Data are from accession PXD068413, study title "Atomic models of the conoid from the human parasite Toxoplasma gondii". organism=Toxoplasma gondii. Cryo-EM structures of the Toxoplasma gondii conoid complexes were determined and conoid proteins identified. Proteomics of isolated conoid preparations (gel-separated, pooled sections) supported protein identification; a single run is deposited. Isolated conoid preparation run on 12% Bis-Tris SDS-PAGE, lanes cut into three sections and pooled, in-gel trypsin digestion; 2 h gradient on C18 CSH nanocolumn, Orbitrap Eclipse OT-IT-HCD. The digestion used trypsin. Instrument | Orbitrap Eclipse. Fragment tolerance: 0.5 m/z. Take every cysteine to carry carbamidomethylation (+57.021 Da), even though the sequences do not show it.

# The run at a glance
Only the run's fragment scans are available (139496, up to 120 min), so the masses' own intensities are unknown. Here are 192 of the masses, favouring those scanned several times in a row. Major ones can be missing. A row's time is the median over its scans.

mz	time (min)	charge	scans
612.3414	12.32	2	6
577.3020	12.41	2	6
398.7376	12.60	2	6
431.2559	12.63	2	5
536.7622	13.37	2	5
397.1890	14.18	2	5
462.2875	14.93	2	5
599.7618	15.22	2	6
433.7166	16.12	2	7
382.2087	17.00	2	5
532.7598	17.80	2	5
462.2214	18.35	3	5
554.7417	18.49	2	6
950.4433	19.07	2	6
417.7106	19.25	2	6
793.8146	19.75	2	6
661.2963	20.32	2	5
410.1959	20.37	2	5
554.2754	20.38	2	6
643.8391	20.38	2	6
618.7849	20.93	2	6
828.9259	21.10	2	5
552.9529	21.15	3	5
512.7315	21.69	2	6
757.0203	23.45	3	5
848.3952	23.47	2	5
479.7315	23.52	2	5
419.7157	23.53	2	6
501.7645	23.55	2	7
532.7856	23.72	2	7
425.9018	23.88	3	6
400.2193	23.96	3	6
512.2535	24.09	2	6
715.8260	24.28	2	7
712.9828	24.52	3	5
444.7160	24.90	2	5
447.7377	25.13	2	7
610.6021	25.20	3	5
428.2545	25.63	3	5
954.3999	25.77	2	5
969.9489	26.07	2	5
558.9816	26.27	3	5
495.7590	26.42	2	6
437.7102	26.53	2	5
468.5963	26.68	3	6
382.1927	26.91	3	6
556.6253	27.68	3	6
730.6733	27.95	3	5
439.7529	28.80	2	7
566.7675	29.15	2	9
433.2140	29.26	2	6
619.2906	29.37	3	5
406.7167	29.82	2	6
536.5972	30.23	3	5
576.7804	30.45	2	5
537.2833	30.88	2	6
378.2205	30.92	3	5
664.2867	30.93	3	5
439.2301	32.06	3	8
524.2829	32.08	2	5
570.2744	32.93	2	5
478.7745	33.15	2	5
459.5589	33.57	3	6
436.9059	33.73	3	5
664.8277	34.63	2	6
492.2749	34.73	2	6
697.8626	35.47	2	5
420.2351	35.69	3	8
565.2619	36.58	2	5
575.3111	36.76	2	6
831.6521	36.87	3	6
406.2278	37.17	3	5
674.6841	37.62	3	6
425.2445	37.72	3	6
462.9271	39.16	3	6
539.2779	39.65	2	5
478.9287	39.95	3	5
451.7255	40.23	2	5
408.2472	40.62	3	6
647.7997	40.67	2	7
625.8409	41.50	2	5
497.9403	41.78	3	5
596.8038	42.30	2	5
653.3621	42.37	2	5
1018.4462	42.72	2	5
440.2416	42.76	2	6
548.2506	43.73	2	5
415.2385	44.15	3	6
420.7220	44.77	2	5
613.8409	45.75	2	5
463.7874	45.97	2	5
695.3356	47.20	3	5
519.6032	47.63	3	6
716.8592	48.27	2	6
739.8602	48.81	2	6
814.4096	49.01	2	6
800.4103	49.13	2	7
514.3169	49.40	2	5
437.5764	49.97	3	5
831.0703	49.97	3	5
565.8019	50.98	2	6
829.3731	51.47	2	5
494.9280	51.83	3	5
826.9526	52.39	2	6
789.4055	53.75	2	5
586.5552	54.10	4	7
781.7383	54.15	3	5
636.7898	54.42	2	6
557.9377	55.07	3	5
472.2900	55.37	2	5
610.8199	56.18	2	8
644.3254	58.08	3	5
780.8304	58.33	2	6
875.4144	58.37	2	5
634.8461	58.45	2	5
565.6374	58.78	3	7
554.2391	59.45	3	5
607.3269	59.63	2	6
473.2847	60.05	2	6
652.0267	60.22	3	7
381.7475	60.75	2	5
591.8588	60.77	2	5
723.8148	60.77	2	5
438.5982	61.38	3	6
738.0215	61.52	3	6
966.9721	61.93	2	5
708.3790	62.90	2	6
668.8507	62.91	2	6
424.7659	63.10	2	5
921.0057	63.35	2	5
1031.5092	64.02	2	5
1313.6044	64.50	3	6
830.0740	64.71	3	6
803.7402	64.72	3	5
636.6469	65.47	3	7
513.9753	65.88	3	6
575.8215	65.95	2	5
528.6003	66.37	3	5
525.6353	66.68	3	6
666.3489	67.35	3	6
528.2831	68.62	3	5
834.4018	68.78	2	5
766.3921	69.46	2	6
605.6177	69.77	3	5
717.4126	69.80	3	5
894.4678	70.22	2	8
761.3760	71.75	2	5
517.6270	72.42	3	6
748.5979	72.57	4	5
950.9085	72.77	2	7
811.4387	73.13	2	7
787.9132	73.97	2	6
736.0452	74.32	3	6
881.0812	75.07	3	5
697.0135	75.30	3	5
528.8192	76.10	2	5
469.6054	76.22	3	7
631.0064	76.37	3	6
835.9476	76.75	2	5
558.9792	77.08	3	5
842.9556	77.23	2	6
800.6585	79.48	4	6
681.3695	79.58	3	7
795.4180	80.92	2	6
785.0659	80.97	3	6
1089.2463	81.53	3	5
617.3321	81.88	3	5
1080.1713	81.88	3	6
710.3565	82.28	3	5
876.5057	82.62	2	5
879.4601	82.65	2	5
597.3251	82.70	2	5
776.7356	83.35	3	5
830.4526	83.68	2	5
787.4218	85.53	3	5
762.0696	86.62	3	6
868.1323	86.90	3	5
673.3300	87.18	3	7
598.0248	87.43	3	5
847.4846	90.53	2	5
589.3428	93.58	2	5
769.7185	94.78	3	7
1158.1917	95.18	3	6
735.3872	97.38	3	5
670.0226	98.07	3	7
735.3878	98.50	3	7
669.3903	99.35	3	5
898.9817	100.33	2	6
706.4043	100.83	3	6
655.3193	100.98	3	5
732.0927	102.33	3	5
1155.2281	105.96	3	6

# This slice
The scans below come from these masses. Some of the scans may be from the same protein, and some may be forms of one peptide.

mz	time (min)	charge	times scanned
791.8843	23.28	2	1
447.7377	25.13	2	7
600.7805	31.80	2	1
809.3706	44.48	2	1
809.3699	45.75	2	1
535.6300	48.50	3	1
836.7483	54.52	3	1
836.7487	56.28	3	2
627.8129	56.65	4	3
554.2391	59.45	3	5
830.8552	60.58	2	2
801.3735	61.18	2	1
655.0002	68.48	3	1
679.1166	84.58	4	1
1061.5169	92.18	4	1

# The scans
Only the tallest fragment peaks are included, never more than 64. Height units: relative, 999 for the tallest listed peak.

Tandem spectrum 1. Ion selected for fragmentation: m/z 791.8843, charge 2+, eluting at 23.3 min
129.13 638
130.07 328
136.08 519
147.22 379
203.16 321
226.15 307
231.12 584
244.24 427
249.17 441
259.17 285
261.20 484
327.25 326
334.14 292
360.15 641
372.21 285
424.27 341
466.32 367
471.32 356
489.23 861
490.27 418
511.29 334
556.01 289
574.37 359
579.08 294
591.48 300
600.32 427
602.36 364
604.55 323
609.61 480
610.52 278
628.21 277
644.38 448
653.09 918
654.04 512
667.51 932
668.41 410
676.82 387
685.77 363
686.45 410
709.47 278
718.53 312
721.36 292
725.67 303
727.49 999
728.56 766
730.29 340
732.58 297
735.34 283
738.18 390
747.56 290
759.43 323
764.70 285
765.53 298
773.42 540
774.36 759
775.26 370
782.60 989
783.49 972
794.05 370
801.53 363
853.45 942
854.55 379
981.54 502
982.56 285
Leading candidate: TEEELKAN(deam)GVSYNK
Conf.: 0.90
From: Dihydrolipoyl dehydrogenase (PDHE3II, S8F5G1)
What each peak is: 129.13 (y1-H2O+), 136.08 (immonium Y), 147.22 (y1+), 203.16 (a2+), 231.12 (b2+), 261.20 (y2+), 360.15 (b3+), 424.27 (y3+), 489.23 (b4+), 511.29 (y4+), 602.36 (b5+), 667.51 (y6+), 668.41 (y6+ isotope), 730.29 (b6+), 732.58 (y13-H2O++), 801.53 (b7+), 853.45 (y8+), 854.55 (y8+ isotope), 981.54 (y9+), 982.56 (y9+ isotope)

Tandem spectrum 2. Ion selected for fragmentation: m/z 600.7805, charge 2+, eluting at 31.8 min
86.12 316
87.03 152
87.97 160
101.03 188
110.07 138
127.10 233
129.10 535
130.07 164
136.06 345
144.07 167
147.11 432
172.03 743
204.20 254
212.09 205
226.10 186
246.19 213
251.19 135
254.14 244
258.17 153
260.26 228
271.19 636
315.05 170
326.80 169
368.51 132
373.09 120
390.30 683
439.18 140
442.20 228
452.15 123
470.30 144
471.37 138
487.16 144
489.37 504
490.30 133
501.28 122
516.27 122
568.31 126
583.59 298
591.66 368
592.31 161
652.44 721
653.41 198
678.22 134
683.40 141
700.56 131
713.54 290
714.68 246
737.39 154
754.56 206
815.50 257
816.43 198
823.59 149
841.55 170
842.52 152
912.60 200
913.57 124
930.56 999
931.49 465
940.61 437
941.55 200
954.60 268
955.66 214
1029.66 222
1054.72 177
Leading candidate: NGVDYYVGEGK
Conf.: 0.99
From: Dihydrolipoyl dehydrogenase (PDHE3II, S8F5G1)
What each peak is: 129.10 (y1-H2O+), 136.06 (immonium Y), 144.07 (a2+), 147.11 (y1+), 172.03 (b2+), 204.20 (y2+), 254.14 (b3-NH3+), 271.19 (b3+), 326.80 (y6++), 390.30 (y4+), 489.37 (y5+), 490.30 (y5+ isotope), 591.66 (parent-H2O++), 652.44 (y6+), 653.41 (y6+ isotope), 815.50 (y7+), 930.56 (y8+), 931.49 (y8+ isotope), 1029.66 (y9+)

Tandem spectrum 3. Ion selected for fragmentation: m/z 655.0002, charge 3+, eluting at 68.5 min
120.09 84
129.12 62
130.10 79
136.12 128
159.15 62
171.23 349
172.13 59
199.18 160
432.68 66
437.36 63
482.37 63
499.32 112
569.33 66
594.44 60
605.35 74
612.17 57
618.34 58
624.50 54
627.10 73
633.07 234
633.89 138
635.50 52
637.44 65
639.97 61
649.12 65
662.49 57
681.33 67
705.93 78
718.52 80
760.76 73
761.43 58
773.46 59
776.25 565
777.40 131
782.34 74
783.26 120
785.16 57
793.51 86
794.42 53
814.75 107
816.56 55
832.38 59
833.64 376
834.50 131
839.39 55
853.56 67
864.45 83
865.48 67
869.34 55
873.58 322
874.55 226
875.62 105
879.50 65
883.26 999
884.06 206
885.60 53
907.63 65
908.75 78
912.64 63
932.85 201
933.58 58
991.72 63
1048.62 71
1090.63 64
Leading candidate: VVVDDRFCVPNYPNIR
Conf.: 0.99
From: Dihydrolipoyl dehydrogenase (PDHE3II, S8F5G1)
What each peak is: 120.09 (immonium F), 136.12 (immonium Y), 171.23 (a2+), 199.18 (b2+), 482.37 (y4-NH3+), 499.32 (y4+), 594.44 (b10++), 662.49 (y5+), 718.52 (y11++), 776.25 (y6+ or y12++), 833.64 (y13++), 873.58 (y7+), 874.55 (y7+ isotope), 883.26 (y14++), 932.85 (y15++), 1090.63 (b9+)

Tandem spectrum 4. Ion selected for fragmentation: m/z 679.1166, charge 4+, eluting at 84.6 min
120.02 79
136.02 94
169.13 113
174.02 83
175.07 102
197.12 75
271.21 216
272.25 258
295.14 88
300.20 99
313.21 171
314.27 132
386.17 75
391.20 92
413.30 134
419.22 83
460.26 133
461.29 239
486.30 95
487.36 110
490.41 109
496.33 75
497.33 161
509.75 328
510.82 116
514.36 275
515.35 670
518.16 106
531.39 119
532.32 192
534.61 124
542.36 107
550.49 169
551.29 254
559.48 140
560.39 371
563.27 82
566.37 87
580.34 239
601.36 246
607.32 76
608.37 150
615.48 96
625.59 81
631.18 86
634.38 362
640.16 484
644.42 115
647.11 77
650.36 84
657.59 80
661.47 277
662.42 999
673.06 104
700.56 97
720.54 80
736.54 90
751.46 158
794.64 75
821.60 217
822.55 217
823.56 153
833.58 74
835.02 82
Leading candidate: LDAGHIILATGSEASPLPGNVVPIDEK
Conf.: 0.90
From: Dihydrolipoyl dehydrogenase (PDHE3II, S8F5G1)
What each peak is: 272.25 (a3+), 300.20 (b3+), 391.20 (y3+), 601.36 (y5+), 607.32 (b6+), 640.16 (b13++), 700.56 (y6+), 720.54 (b7+), 833.58 (b8+)

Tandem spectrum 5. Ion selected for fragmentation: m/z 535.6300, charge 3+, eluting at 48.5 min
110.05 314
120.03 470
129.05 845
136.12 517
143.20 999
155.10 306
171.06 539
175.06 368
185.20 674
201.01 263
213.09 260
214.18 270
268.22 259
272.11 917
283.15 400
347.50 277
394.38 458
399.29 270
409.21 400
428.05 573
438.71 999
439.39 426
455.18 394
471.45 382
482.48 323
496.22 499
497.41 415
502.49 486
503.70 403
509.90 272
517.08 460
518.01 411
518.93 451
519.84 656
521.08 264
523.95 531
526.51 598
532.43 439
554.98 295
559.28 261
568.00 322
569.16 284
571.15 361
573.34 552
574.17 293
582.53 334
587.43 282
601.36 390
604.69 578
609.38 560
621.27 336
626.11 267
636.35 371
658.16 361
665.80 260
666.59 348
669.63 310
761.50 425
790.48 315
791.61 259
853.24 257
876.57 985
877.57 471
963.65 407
Leading candidate: AVSALEASPGILSHPR
Conf.: 0.99
From: Uncharacterized protein (TGME49_283550, S8F878)
What each peak is: 110.05 (immonium H), 171.06 (b2+), 175.06 (y1+), 272.11 (y2+), 409.21 (y3+), 438.71 (y8++), 482.48 (y9++), 496.22 (y4+), 582.53 (y11++), 609.38 (y5+), 665.80 (y13-NH3++ or y13-H2O++), 876.57 (y8+), 877.57 (y8+ isotope)

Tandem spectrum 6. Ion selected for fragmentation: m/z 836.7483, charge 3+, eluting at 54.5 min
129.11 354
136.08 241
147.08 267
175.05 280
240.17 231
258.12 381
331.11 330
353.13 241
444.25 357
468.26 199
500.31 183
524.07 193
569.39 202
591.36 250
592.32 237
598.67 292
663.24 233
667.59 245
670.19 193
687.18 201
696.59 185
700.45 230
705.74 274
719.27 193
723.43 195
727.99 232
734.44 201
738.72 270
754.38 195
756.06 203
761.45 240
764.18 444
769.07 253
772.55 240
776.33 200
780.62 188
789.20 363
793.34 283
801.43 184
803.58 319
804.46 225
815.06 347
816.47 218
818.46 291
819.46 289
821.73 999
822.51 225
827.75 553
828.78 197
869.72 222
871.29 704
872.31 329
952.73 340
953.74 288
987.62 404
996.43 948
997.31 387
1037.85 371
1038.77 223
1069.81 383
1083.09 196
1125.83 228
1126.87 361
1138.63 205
Leading candidate: EQIM(ox)SYVDSSVTDKELQAHAIK
Conf.: 0.99
From: Uncharacterized protein (TGME49_214220, S8GDR1)
What each peak is: 129.11 (y1-H2O+), 136.08 (immonium Y), 147.08 (y1+), 240.17 (b2-H2O+), 258.12 (b2+), 331.11 (y3+), 468.26 (y4+), 500.31 (b4-H2O+), 667.59 (y6+), 764.18 (y14++), 780.62 (y7+), 821.73 (y15++), 871.29 (y16++), 952.73 (y17++), 996.43 (y18++), 1037.85 (y9+), 1038.77 (y9+ isotope), 1069.81 (y19++), 1138.63 (b10-H2O+)

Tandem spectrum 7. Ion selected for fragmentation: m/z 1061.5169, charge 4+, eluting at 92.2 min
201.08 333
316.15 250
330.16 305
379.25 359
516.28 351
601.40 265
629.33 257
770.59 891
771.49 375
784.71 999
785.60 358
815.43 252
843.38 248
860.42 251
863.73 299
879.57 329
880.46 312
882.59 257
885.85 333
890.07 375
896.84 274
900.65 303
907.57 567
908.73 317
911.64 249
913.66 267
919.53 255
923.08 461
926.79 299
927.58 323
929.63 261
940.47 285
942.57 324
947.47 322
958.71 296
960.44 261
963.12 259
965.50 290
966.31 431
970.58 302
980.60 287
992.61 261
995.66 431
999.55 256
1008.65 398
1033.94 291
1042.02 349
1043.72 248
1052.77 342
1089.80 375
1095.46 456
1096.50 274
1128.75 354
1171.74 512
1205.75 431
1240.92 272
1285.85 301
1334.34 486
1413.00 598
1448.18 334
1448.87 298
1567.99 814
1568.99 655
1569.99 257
Leading candidate: AEEEGIACVEM(ox)IAGVGEGHVNYETIPSVIYTHPEIAGVGK with an M+1 precursor
Conf.: 0.85
From: Dihydrolipoyl dehydrogenase (PDHE3II, S8F5G1)
What each peak is: 201.08 (b2+), 330.16 (b3+), 516.28 (b5+), 601.40 (a6+), 629.33 (b6+), 770.59 (y8+), 771.49 (y8+ isotope), 784.71 (y15++), 843.38 (b8-NH3+), 860.42 (b8+), 890.07 (y25+++), 907.57 (y9+), 908.73 (y9+ isotope), 923.08 (y26+++), 1008.65 (y10+), 1095.46 (y31+++), 1171.74 (y11+), 1334.34 (y25++), 1448.18 (y28++), 1567.99 (y15+), 1568.99 (y15+ isotope)

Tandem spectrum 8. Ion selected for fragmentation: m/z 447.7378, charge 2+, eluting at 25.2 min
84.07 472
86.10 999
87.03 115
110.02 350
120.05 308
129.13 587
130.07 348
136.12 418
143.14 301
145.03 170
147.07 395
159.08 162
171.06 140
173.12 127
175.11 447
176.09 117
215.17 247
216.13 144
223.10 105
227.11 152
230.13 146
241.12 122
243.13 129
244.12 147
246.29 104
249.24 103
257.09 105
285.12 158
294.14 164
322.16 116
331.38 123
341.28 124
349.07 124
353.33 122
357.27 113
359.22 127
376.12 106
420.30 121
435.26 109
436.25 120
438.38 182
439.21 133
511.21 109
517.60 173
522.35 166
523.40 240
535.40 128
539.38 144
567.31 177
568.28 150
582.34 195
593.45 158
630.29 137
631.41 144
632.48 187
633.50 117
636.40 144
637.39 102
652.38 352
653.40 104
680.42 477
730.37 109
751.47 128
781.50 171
Leading candidate: no reliable match

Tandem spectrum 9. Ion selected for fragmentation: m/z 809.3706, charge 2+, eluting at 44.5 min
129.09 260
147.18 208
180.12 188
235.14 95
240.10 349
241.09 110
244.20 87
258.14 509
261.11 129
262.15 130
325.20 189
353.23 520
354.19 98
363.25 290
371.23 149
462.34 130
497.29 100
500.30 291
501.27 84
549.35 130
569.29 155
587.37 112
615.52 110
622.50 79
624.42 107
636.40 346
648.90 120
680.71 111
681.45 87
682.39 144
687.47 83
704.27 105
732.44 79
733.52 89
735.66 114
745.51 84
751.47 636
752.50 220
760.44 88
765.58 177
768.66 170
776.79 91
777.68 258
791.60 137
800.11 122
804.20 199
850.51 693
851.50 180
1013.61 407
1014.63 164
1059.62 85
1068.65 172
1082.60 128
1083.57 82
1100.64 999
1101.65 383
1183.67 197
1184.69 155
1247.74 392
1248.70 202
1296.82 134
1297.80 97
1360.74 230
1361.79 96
Compared with scan 6, the neutral mass is about 890.50 Da lighter. The peaks in common include that scan's b2+ and y1+. Moved by the same mass, divided by the ion's charge: scan 6's y19++ to 624.42 (y11++ here).
Leading candidate: EQIM(ox)SYVDSSVTDK
Conf.: 0.99
From: Uncharacterized protein (TGME49_214220, S8GDR1)
What each peak is: 147.18 (y1+), 240.10 (b2-H2O+), 244.20 (y2-H2O+), 258.14 (b2+), 262.15 (y2+), 353.23 (b3-H2O+), 363.25 (y3+), 371.23 (b3+), 462.34 (y4+), 500.30 (b4-H2O+), 549.35 (y5+), 587.37 (b5-H2O+), 624.42 (y11++), 636.40 (y6+), 751.47 (y7+), 752.50 (y7+ isotope), 850.51 (y8+), 851.50 (y8+ isotope), 1013.61 (y9+), 1014.63 (y9+ isotope), 1082.60 (y10-H2O+), 1100.64 (y10+), 1101.65 (y10+ isotope), 1247.74 (y11+), 1248.70 (y11+ isotope), 1360.74 (y12+), 1361.79 (y12+ isotope)

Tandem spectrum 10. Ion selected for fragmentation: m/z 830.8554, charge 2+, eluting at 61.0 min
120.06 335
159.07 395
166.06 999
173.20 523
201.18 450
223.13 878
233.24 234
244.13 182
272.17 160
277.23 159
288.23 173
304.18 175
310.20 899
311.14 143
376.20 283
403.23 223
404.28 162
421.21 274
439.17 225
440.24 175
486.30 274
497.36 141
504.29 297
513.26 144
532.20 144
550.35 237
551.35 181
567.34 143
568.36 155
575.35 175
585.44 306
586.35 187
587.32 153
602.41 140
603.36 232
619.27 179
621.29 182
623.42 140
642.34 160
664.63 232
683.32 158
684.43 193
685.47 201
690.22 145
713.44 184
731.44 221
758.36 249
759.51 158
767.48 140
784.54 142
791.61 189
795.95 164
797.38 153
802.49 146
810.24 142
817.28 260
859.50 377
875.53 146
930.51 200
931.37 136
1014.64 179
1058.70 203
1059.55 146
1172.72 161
Leading candidate: TVSTDVGAATGDFESGM(ox)
Conf.: 0.99
From: Uncharacterized protein (TGME49_214220, S8GDR1)
What each peak is: 120.06 (immonium F), 166.06 (y1+), 173.20 (a2+), 201.18 (b2+), 223.13 (y2+), 288.23 (b3+), 310.20 (y3+), 421.21 (y4-H2O+), 439.17 (y4+), 486.30 (b5-H2O+), 504.29 (b5+), 575.35 (a6+), 585.44 (b6-H2O+), 603.36 (b6+), 642.34 (b7-H2O+), 683.32 (y6-H2O+), 713.44 (b8-H2O+), 731.44 (b8+), 758.36 (y7+), 759.51 (y7+ isotope), 784.54 (b9-H2O+), 802.49 (b9+), 859.50 (y8+), 875.53 (a10+), 930.51 (y9+), 931.37 (y9+ isotope)

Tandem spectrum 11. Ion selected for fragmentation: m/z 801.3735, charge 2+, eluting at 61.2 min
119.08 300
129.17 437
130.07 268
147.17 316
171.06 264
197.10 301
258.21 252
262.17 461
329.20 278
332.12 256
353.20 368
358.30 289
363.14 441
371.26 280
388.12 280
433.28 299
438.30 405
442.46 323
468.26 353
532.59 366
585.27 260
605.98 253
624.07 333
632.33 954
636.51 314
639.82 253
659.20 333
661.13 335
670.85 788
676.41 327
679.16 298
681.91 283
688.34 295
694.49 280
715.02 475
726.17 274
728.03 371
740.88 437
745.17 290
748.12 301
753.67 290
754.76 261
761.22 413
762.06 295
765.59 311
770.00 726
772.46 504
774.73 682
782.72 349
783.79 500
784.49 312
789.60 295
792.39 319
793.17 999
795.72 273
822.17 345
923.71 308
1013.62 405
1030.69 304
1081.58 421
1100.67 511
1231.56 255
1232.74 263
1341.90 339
Compared with scan 9, this peptide measures about 15.99 Da lighter. The peaks in common include that scan's b2+, b3+, y1+, y2+, y3+, y6+, y9+ and y10+. Moved by the same mass: that scan's y11+ to 1231.56.
Leading candidate: EQIMSYVDSSVTDK
Conf.: 0.99
From: Uncharacterized protein (TGME49_214220, S8GDR1)
What each peak is: 129.17 (y1-H2O+), 147.17 (y1+), 258.21 (b2+), 262.17 (y2+), 353.20 (b3-H2O+), 363.14 (y3+), 371.26 (b3+), 636.51 (y6+), 792.39 (parent-H2O++), 1013.62 (y9+), 1100.67 (y10+), 1231.56 (y11+)

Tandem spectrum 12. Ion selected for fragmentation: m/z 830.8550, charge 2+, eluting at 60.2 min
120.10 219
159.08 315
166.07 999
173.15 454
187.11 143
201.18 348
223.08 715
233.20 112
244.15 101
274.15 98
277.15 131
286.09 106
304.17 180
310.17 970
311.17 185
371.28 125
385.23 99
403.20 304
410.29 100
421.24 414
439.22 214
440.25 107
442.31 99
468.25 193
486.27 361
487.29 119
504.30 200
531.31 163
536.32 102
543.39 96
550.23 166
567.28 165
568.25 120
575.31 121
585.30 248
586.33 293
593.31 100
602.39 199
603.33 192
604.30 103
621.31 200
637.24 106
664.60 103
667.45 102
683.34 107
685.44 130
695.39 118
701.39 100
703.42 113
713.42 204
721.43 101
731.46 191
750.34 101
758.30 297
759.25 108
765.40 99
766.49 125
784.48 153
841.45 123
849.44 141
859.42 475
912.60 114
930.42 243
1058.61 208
Same precursor as scan 10. The peaks in common include scan 10's b8+, y1+, y2+, y3+, y4+, y7+, y8+ and y9+.
Leading candidate: TVSTDVGAATGDFESGM(ox)
Conf.: 0.99
From: Uncharacterized protein (TGME49_214220, S8GDR1)
What each peak is: 120.10 (immonium F), 166.07 (y1+), 173.15 (a2+), 201.18 (b2+), 223.08 (y2+), 310.17 (y3+), 371.28 (b4-H2O+), 421.24 (y4-H2O+), 439.22 (y4+), 486.27 (b5-H2O+), 487.29 (b5-H2O+ isotope), 504.30 (b5+), 575.31 (a6+), 585.30 (b6-H2O+), 586.33 (y5+), 603.33 (b6+), 683.34 (y6-H2O+), 701.39 (y6+), 703.42 (a8+), 713.42 (b8-H2O+), 731.46 (b8+), 758.30 (y7+), 759.25 (y7+ isotope), 784.48 (b9-H2O+), 859.42 (y8+), 930.42 (y9+), 1058.61 (y11+)

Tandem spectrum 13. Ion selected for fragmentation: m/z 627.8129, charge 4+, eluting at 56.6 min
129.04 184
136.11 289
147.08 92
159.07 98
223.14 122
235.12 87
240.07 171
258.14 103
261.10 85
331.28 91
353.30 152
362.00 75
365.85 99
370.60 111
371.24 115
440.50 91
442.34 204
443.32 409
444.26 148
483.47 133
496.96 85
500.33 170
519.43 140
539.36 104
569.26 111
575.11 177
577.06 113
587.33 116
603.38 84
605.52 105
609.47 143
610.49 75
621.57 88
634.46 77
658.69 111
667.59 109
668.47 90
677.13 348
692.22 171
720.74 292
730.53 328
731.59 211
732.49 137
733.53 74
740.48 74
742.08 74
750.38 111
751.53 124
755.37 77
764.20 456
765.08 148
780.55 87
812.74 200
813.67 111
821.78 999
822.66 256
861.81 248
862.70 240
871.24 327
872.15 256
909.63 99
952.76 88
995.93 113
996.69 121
The same neutral mass as scan 6, at another charge, but 2 min later. The peaks in common include scan 6's y3+, y6+, y7+, y14++, y15++, y16++, y17++ and y18++.
Leading candidate: EQIM(ox)SYVDSSVTDKELQAHAIK
Conf.: 0.99
From: Uncharacterized protein (TGME49_214220, S8GDR1)
What each peak is: 136.11 (immonium Y), 147.08 (y1+), 240.07 (b2-H2O+), 258.14 (b2+), 331.28 (y3+), 371.24 (b3+), 519.43 (y9++), 539.36 (y5+), 587.33 (b5-H2O+), 667.59 (y6+), 677.13 (y12++), 740.48 (a6+), 750.38 (b6-H2O+ or b20+++), 764.20 (y14++), 780.55 (y7+), 821.78 (y15++), 871.24 (y16++), 909.63 (y8+), 952.76 (y17++), 995.93 (y18++)

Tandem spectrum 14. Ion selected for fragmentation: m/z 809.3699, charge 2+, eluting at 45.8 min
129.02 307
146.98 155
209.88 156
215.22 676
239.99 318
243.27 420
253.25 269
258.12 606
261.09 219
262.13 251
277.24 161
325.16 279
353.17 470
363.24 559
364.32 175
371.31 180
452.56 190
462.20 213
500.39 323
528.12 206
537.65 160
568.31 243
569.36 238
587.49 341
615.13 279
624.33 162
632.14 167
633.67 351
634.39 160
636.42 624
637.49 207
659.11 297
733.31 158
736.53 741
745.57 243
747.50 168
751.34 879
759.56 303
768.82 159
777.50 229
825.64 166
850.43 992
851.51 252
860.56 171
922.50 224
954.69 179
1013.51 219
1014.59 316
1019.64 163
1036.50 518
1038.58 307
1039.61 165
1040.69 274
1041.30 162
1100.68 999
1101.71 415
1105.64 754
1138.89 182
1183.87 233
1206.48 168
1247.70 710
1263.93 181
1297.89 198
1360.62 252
Same precursor as scan 9. Recurring here: that scan's y6+, y7+, y8+, y9+, y10+, y11+, y11++ and y12+.
Leading candidate: EQIM(ox)SYVDSSVTDK
Conf.: 0.99
From: Uncharacterized protein (TGME49_214220, S8GDR1)
What each peak is: 129.02 (y1-H2O+), 146.98 (y1+), 239.99 (b2-H2O+), 258.12 (b2+), 262.13 (y2+), 353.17 (b3-H2O+), 363.24 (y3+), 364.32 (y3+ isotope), 371.31 (b3+), 462.20 (y4+), 500.39 (b4-H2O+), 624.33 (y11++), 636.42 (y6+), 637.49 (y6+ isotope), 733.31 (y7-H2O+), 751.34 (y7+), 850.43 (y8+), 851.51 (y8+ isotope), 1013.51 (y9+), 1100.68 (y10+), 1101.71 (y10+ isotope), 1247.70 (y11+), 1360.62 (y12+)

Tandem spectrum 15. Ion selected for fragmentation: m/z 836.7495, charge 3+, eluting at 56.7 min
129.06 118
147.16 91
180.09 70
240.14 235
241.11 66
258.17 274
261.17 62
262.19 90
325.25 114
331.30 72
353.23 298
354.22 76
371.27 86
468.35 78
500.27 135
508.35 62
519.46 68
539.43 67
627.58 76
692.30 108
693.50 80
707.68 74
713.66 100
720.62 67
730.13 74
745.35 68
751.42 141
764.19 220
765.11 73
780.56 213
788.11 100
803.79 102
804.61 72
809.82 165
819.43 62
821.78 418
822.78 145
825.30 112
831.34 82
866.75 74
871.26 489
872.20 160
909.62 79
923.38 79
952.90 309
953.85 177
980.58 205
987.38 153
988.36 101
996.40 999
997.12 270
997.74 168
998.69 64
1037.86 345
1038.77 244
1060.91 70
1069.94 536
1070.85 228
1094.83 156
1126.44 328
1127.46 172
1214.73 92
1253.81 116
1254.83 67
The same precursor as scan 6, but 2 min later. The peaks in common include scan 6's y7+, y9+, y14++, y15++, y16++, y17++, y18++ and y19++.
Leading candidate: EQIM(ox)SYVDSSVTDKELQAHAIK
Conf.: 0.99
From: Uncharacterized protein (TGME49_214220, S8GDR1)
What each peak is: 147.16 (y1+), 240.14 (b2-H2O+), 258.17 (b2+), 331.30 (y3+), 353.23 (b3-H2O+), 371.27 (b3+), 468.35 (y4+), 500.27 (b4-H2O+), 519.46 (y9++), 539.43 (y5+), 627.58 (y11++), 713.66 (y19+++), 720.62 (y13++), 751.42 (b6-NH3+ or y20+++), 764.19 (y14++), 780.56 (y7+), 821.78 (y15++), 871.26 (y16++), 909.62 (y8+), 952.90 (y17++), 987.38 (y18-H2O++), 996.40 (y18++), 1037.86 (y9+), 1038.77 (y9+ isotope), 1069.94 (y19++), 1126.44 (y20++), 1253.81 (y11+), 1254.83 (y11+ isotope)

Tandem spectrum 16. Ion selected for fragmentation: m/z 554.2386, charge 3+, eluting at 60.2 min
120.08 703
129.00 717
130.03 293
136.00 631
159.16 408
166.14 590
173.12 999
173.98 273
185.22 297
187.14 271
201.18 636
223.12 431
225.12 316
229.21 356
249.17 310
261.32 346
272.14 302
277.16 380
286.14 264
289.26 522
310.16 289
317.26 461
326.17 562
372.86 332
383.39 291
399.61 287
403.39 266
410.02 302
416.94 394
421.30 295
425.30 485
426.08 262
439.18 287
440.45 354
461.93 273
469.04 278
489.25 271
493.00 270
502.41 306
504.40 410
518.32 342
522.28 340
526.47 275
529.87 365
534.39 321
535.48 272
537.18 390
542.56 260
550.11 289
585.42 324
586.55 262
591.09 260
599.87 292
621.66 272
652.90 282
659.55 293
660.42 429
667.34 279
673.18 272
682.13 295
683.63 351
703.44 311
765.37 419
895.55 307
Same neutral mass as scan 12, in a different charge state and at about the same time. The peaks in common include scan 12's b2+, b5+, y1+, y2+, y3+ and y4+.
Leading candidate: TVSTDVGAATGDFESGM(ox)
Conf.: 0.99
From: Uncharacterized protein (TGME49_214220, S8GDR1)
What each peak is: 120.08 (immonium F), 166.14 (y1+), 173.12 (a2+), 201.18 (b2+), 223.12 (y2+), 310.16 (y3+), 421.30 (y4-H2O+ or y8-H2O++), 439.18 (y4+), 504.40 (b5+), 660.42 (b7+), 667.34 (b14-H2O++)

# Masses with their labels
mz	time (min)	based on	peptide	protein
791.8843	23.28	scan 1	TEEELKAN(deam)GVSYNK	PDHE3II
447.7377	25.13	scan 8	unassigned	-
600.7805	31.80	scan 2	NGVDYYVGEGK	PDHE3II
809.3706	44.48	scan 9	EQIM(ox)SYVDSSVTDK	Uncharacterized protein (S8GDR1)
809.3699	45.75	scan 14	EQIM(ox)SYVDSSVTDK	Uncharacterized protein (S8GDR1)
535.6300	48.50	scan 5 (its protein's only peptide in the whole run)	AVSALEASPGILSHPR	Uncharacterized protein (S8F878) (rests on one peptide)
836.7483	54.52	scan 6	EQIM(ox)SYVDSSVTDKELQAHAIK	Uncharacterized protein (S8GDR1)
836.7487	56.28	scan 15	EQIM(ox)SYVDSSVTDKELQAHAIK	Uncharacterized protein (S8GDR1)
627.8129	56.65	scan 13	EQIM(ox)SYVDSSVTDKELQAHAIK	Uncharacterized protein (S8GDR1)
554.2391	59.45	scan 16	TVSTDVGAATGDFESGM(ox)	Uncharacterized protein (S8GDR1)
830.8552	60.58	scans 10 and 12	TVSTDVGAATGDFESGM(ox)	Uncharacterized protein (S8GDR1)
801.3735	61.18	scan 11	EQIMSYVDSSVTDK	Uncharacterized protein (S8GDR1)
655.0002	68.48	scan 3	VVVDDRFCVPNYPNIR	PDHE3II
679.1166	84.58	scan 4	LDAGHIILATGSEASPLPGNVVPIDEK	PDHE3II
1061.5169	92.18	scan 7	AEEEGIACVEM(ox)IAGVGEGHVNYETIPSVIYTHPEIAGVGK with an M+1 precursor	PDHE3II

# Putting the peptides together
- Scans 1, 2, 3, 4 and 7: 5 peptides of Dihydrolipoyl dehydrogenase (PDHE3II, S8F5G1). These scans cover residues 152-162, 182-208, 345-360 and 375-428 of its 519 residues.
- Scans 6, 9, 10, 11, 12, 13, 14, 15 and 16: 3 peptides of Uncharacterized protein (TGME49_214220, S8GDR1). These scans cover residues 156-177 and 196-212 of its 212 residues.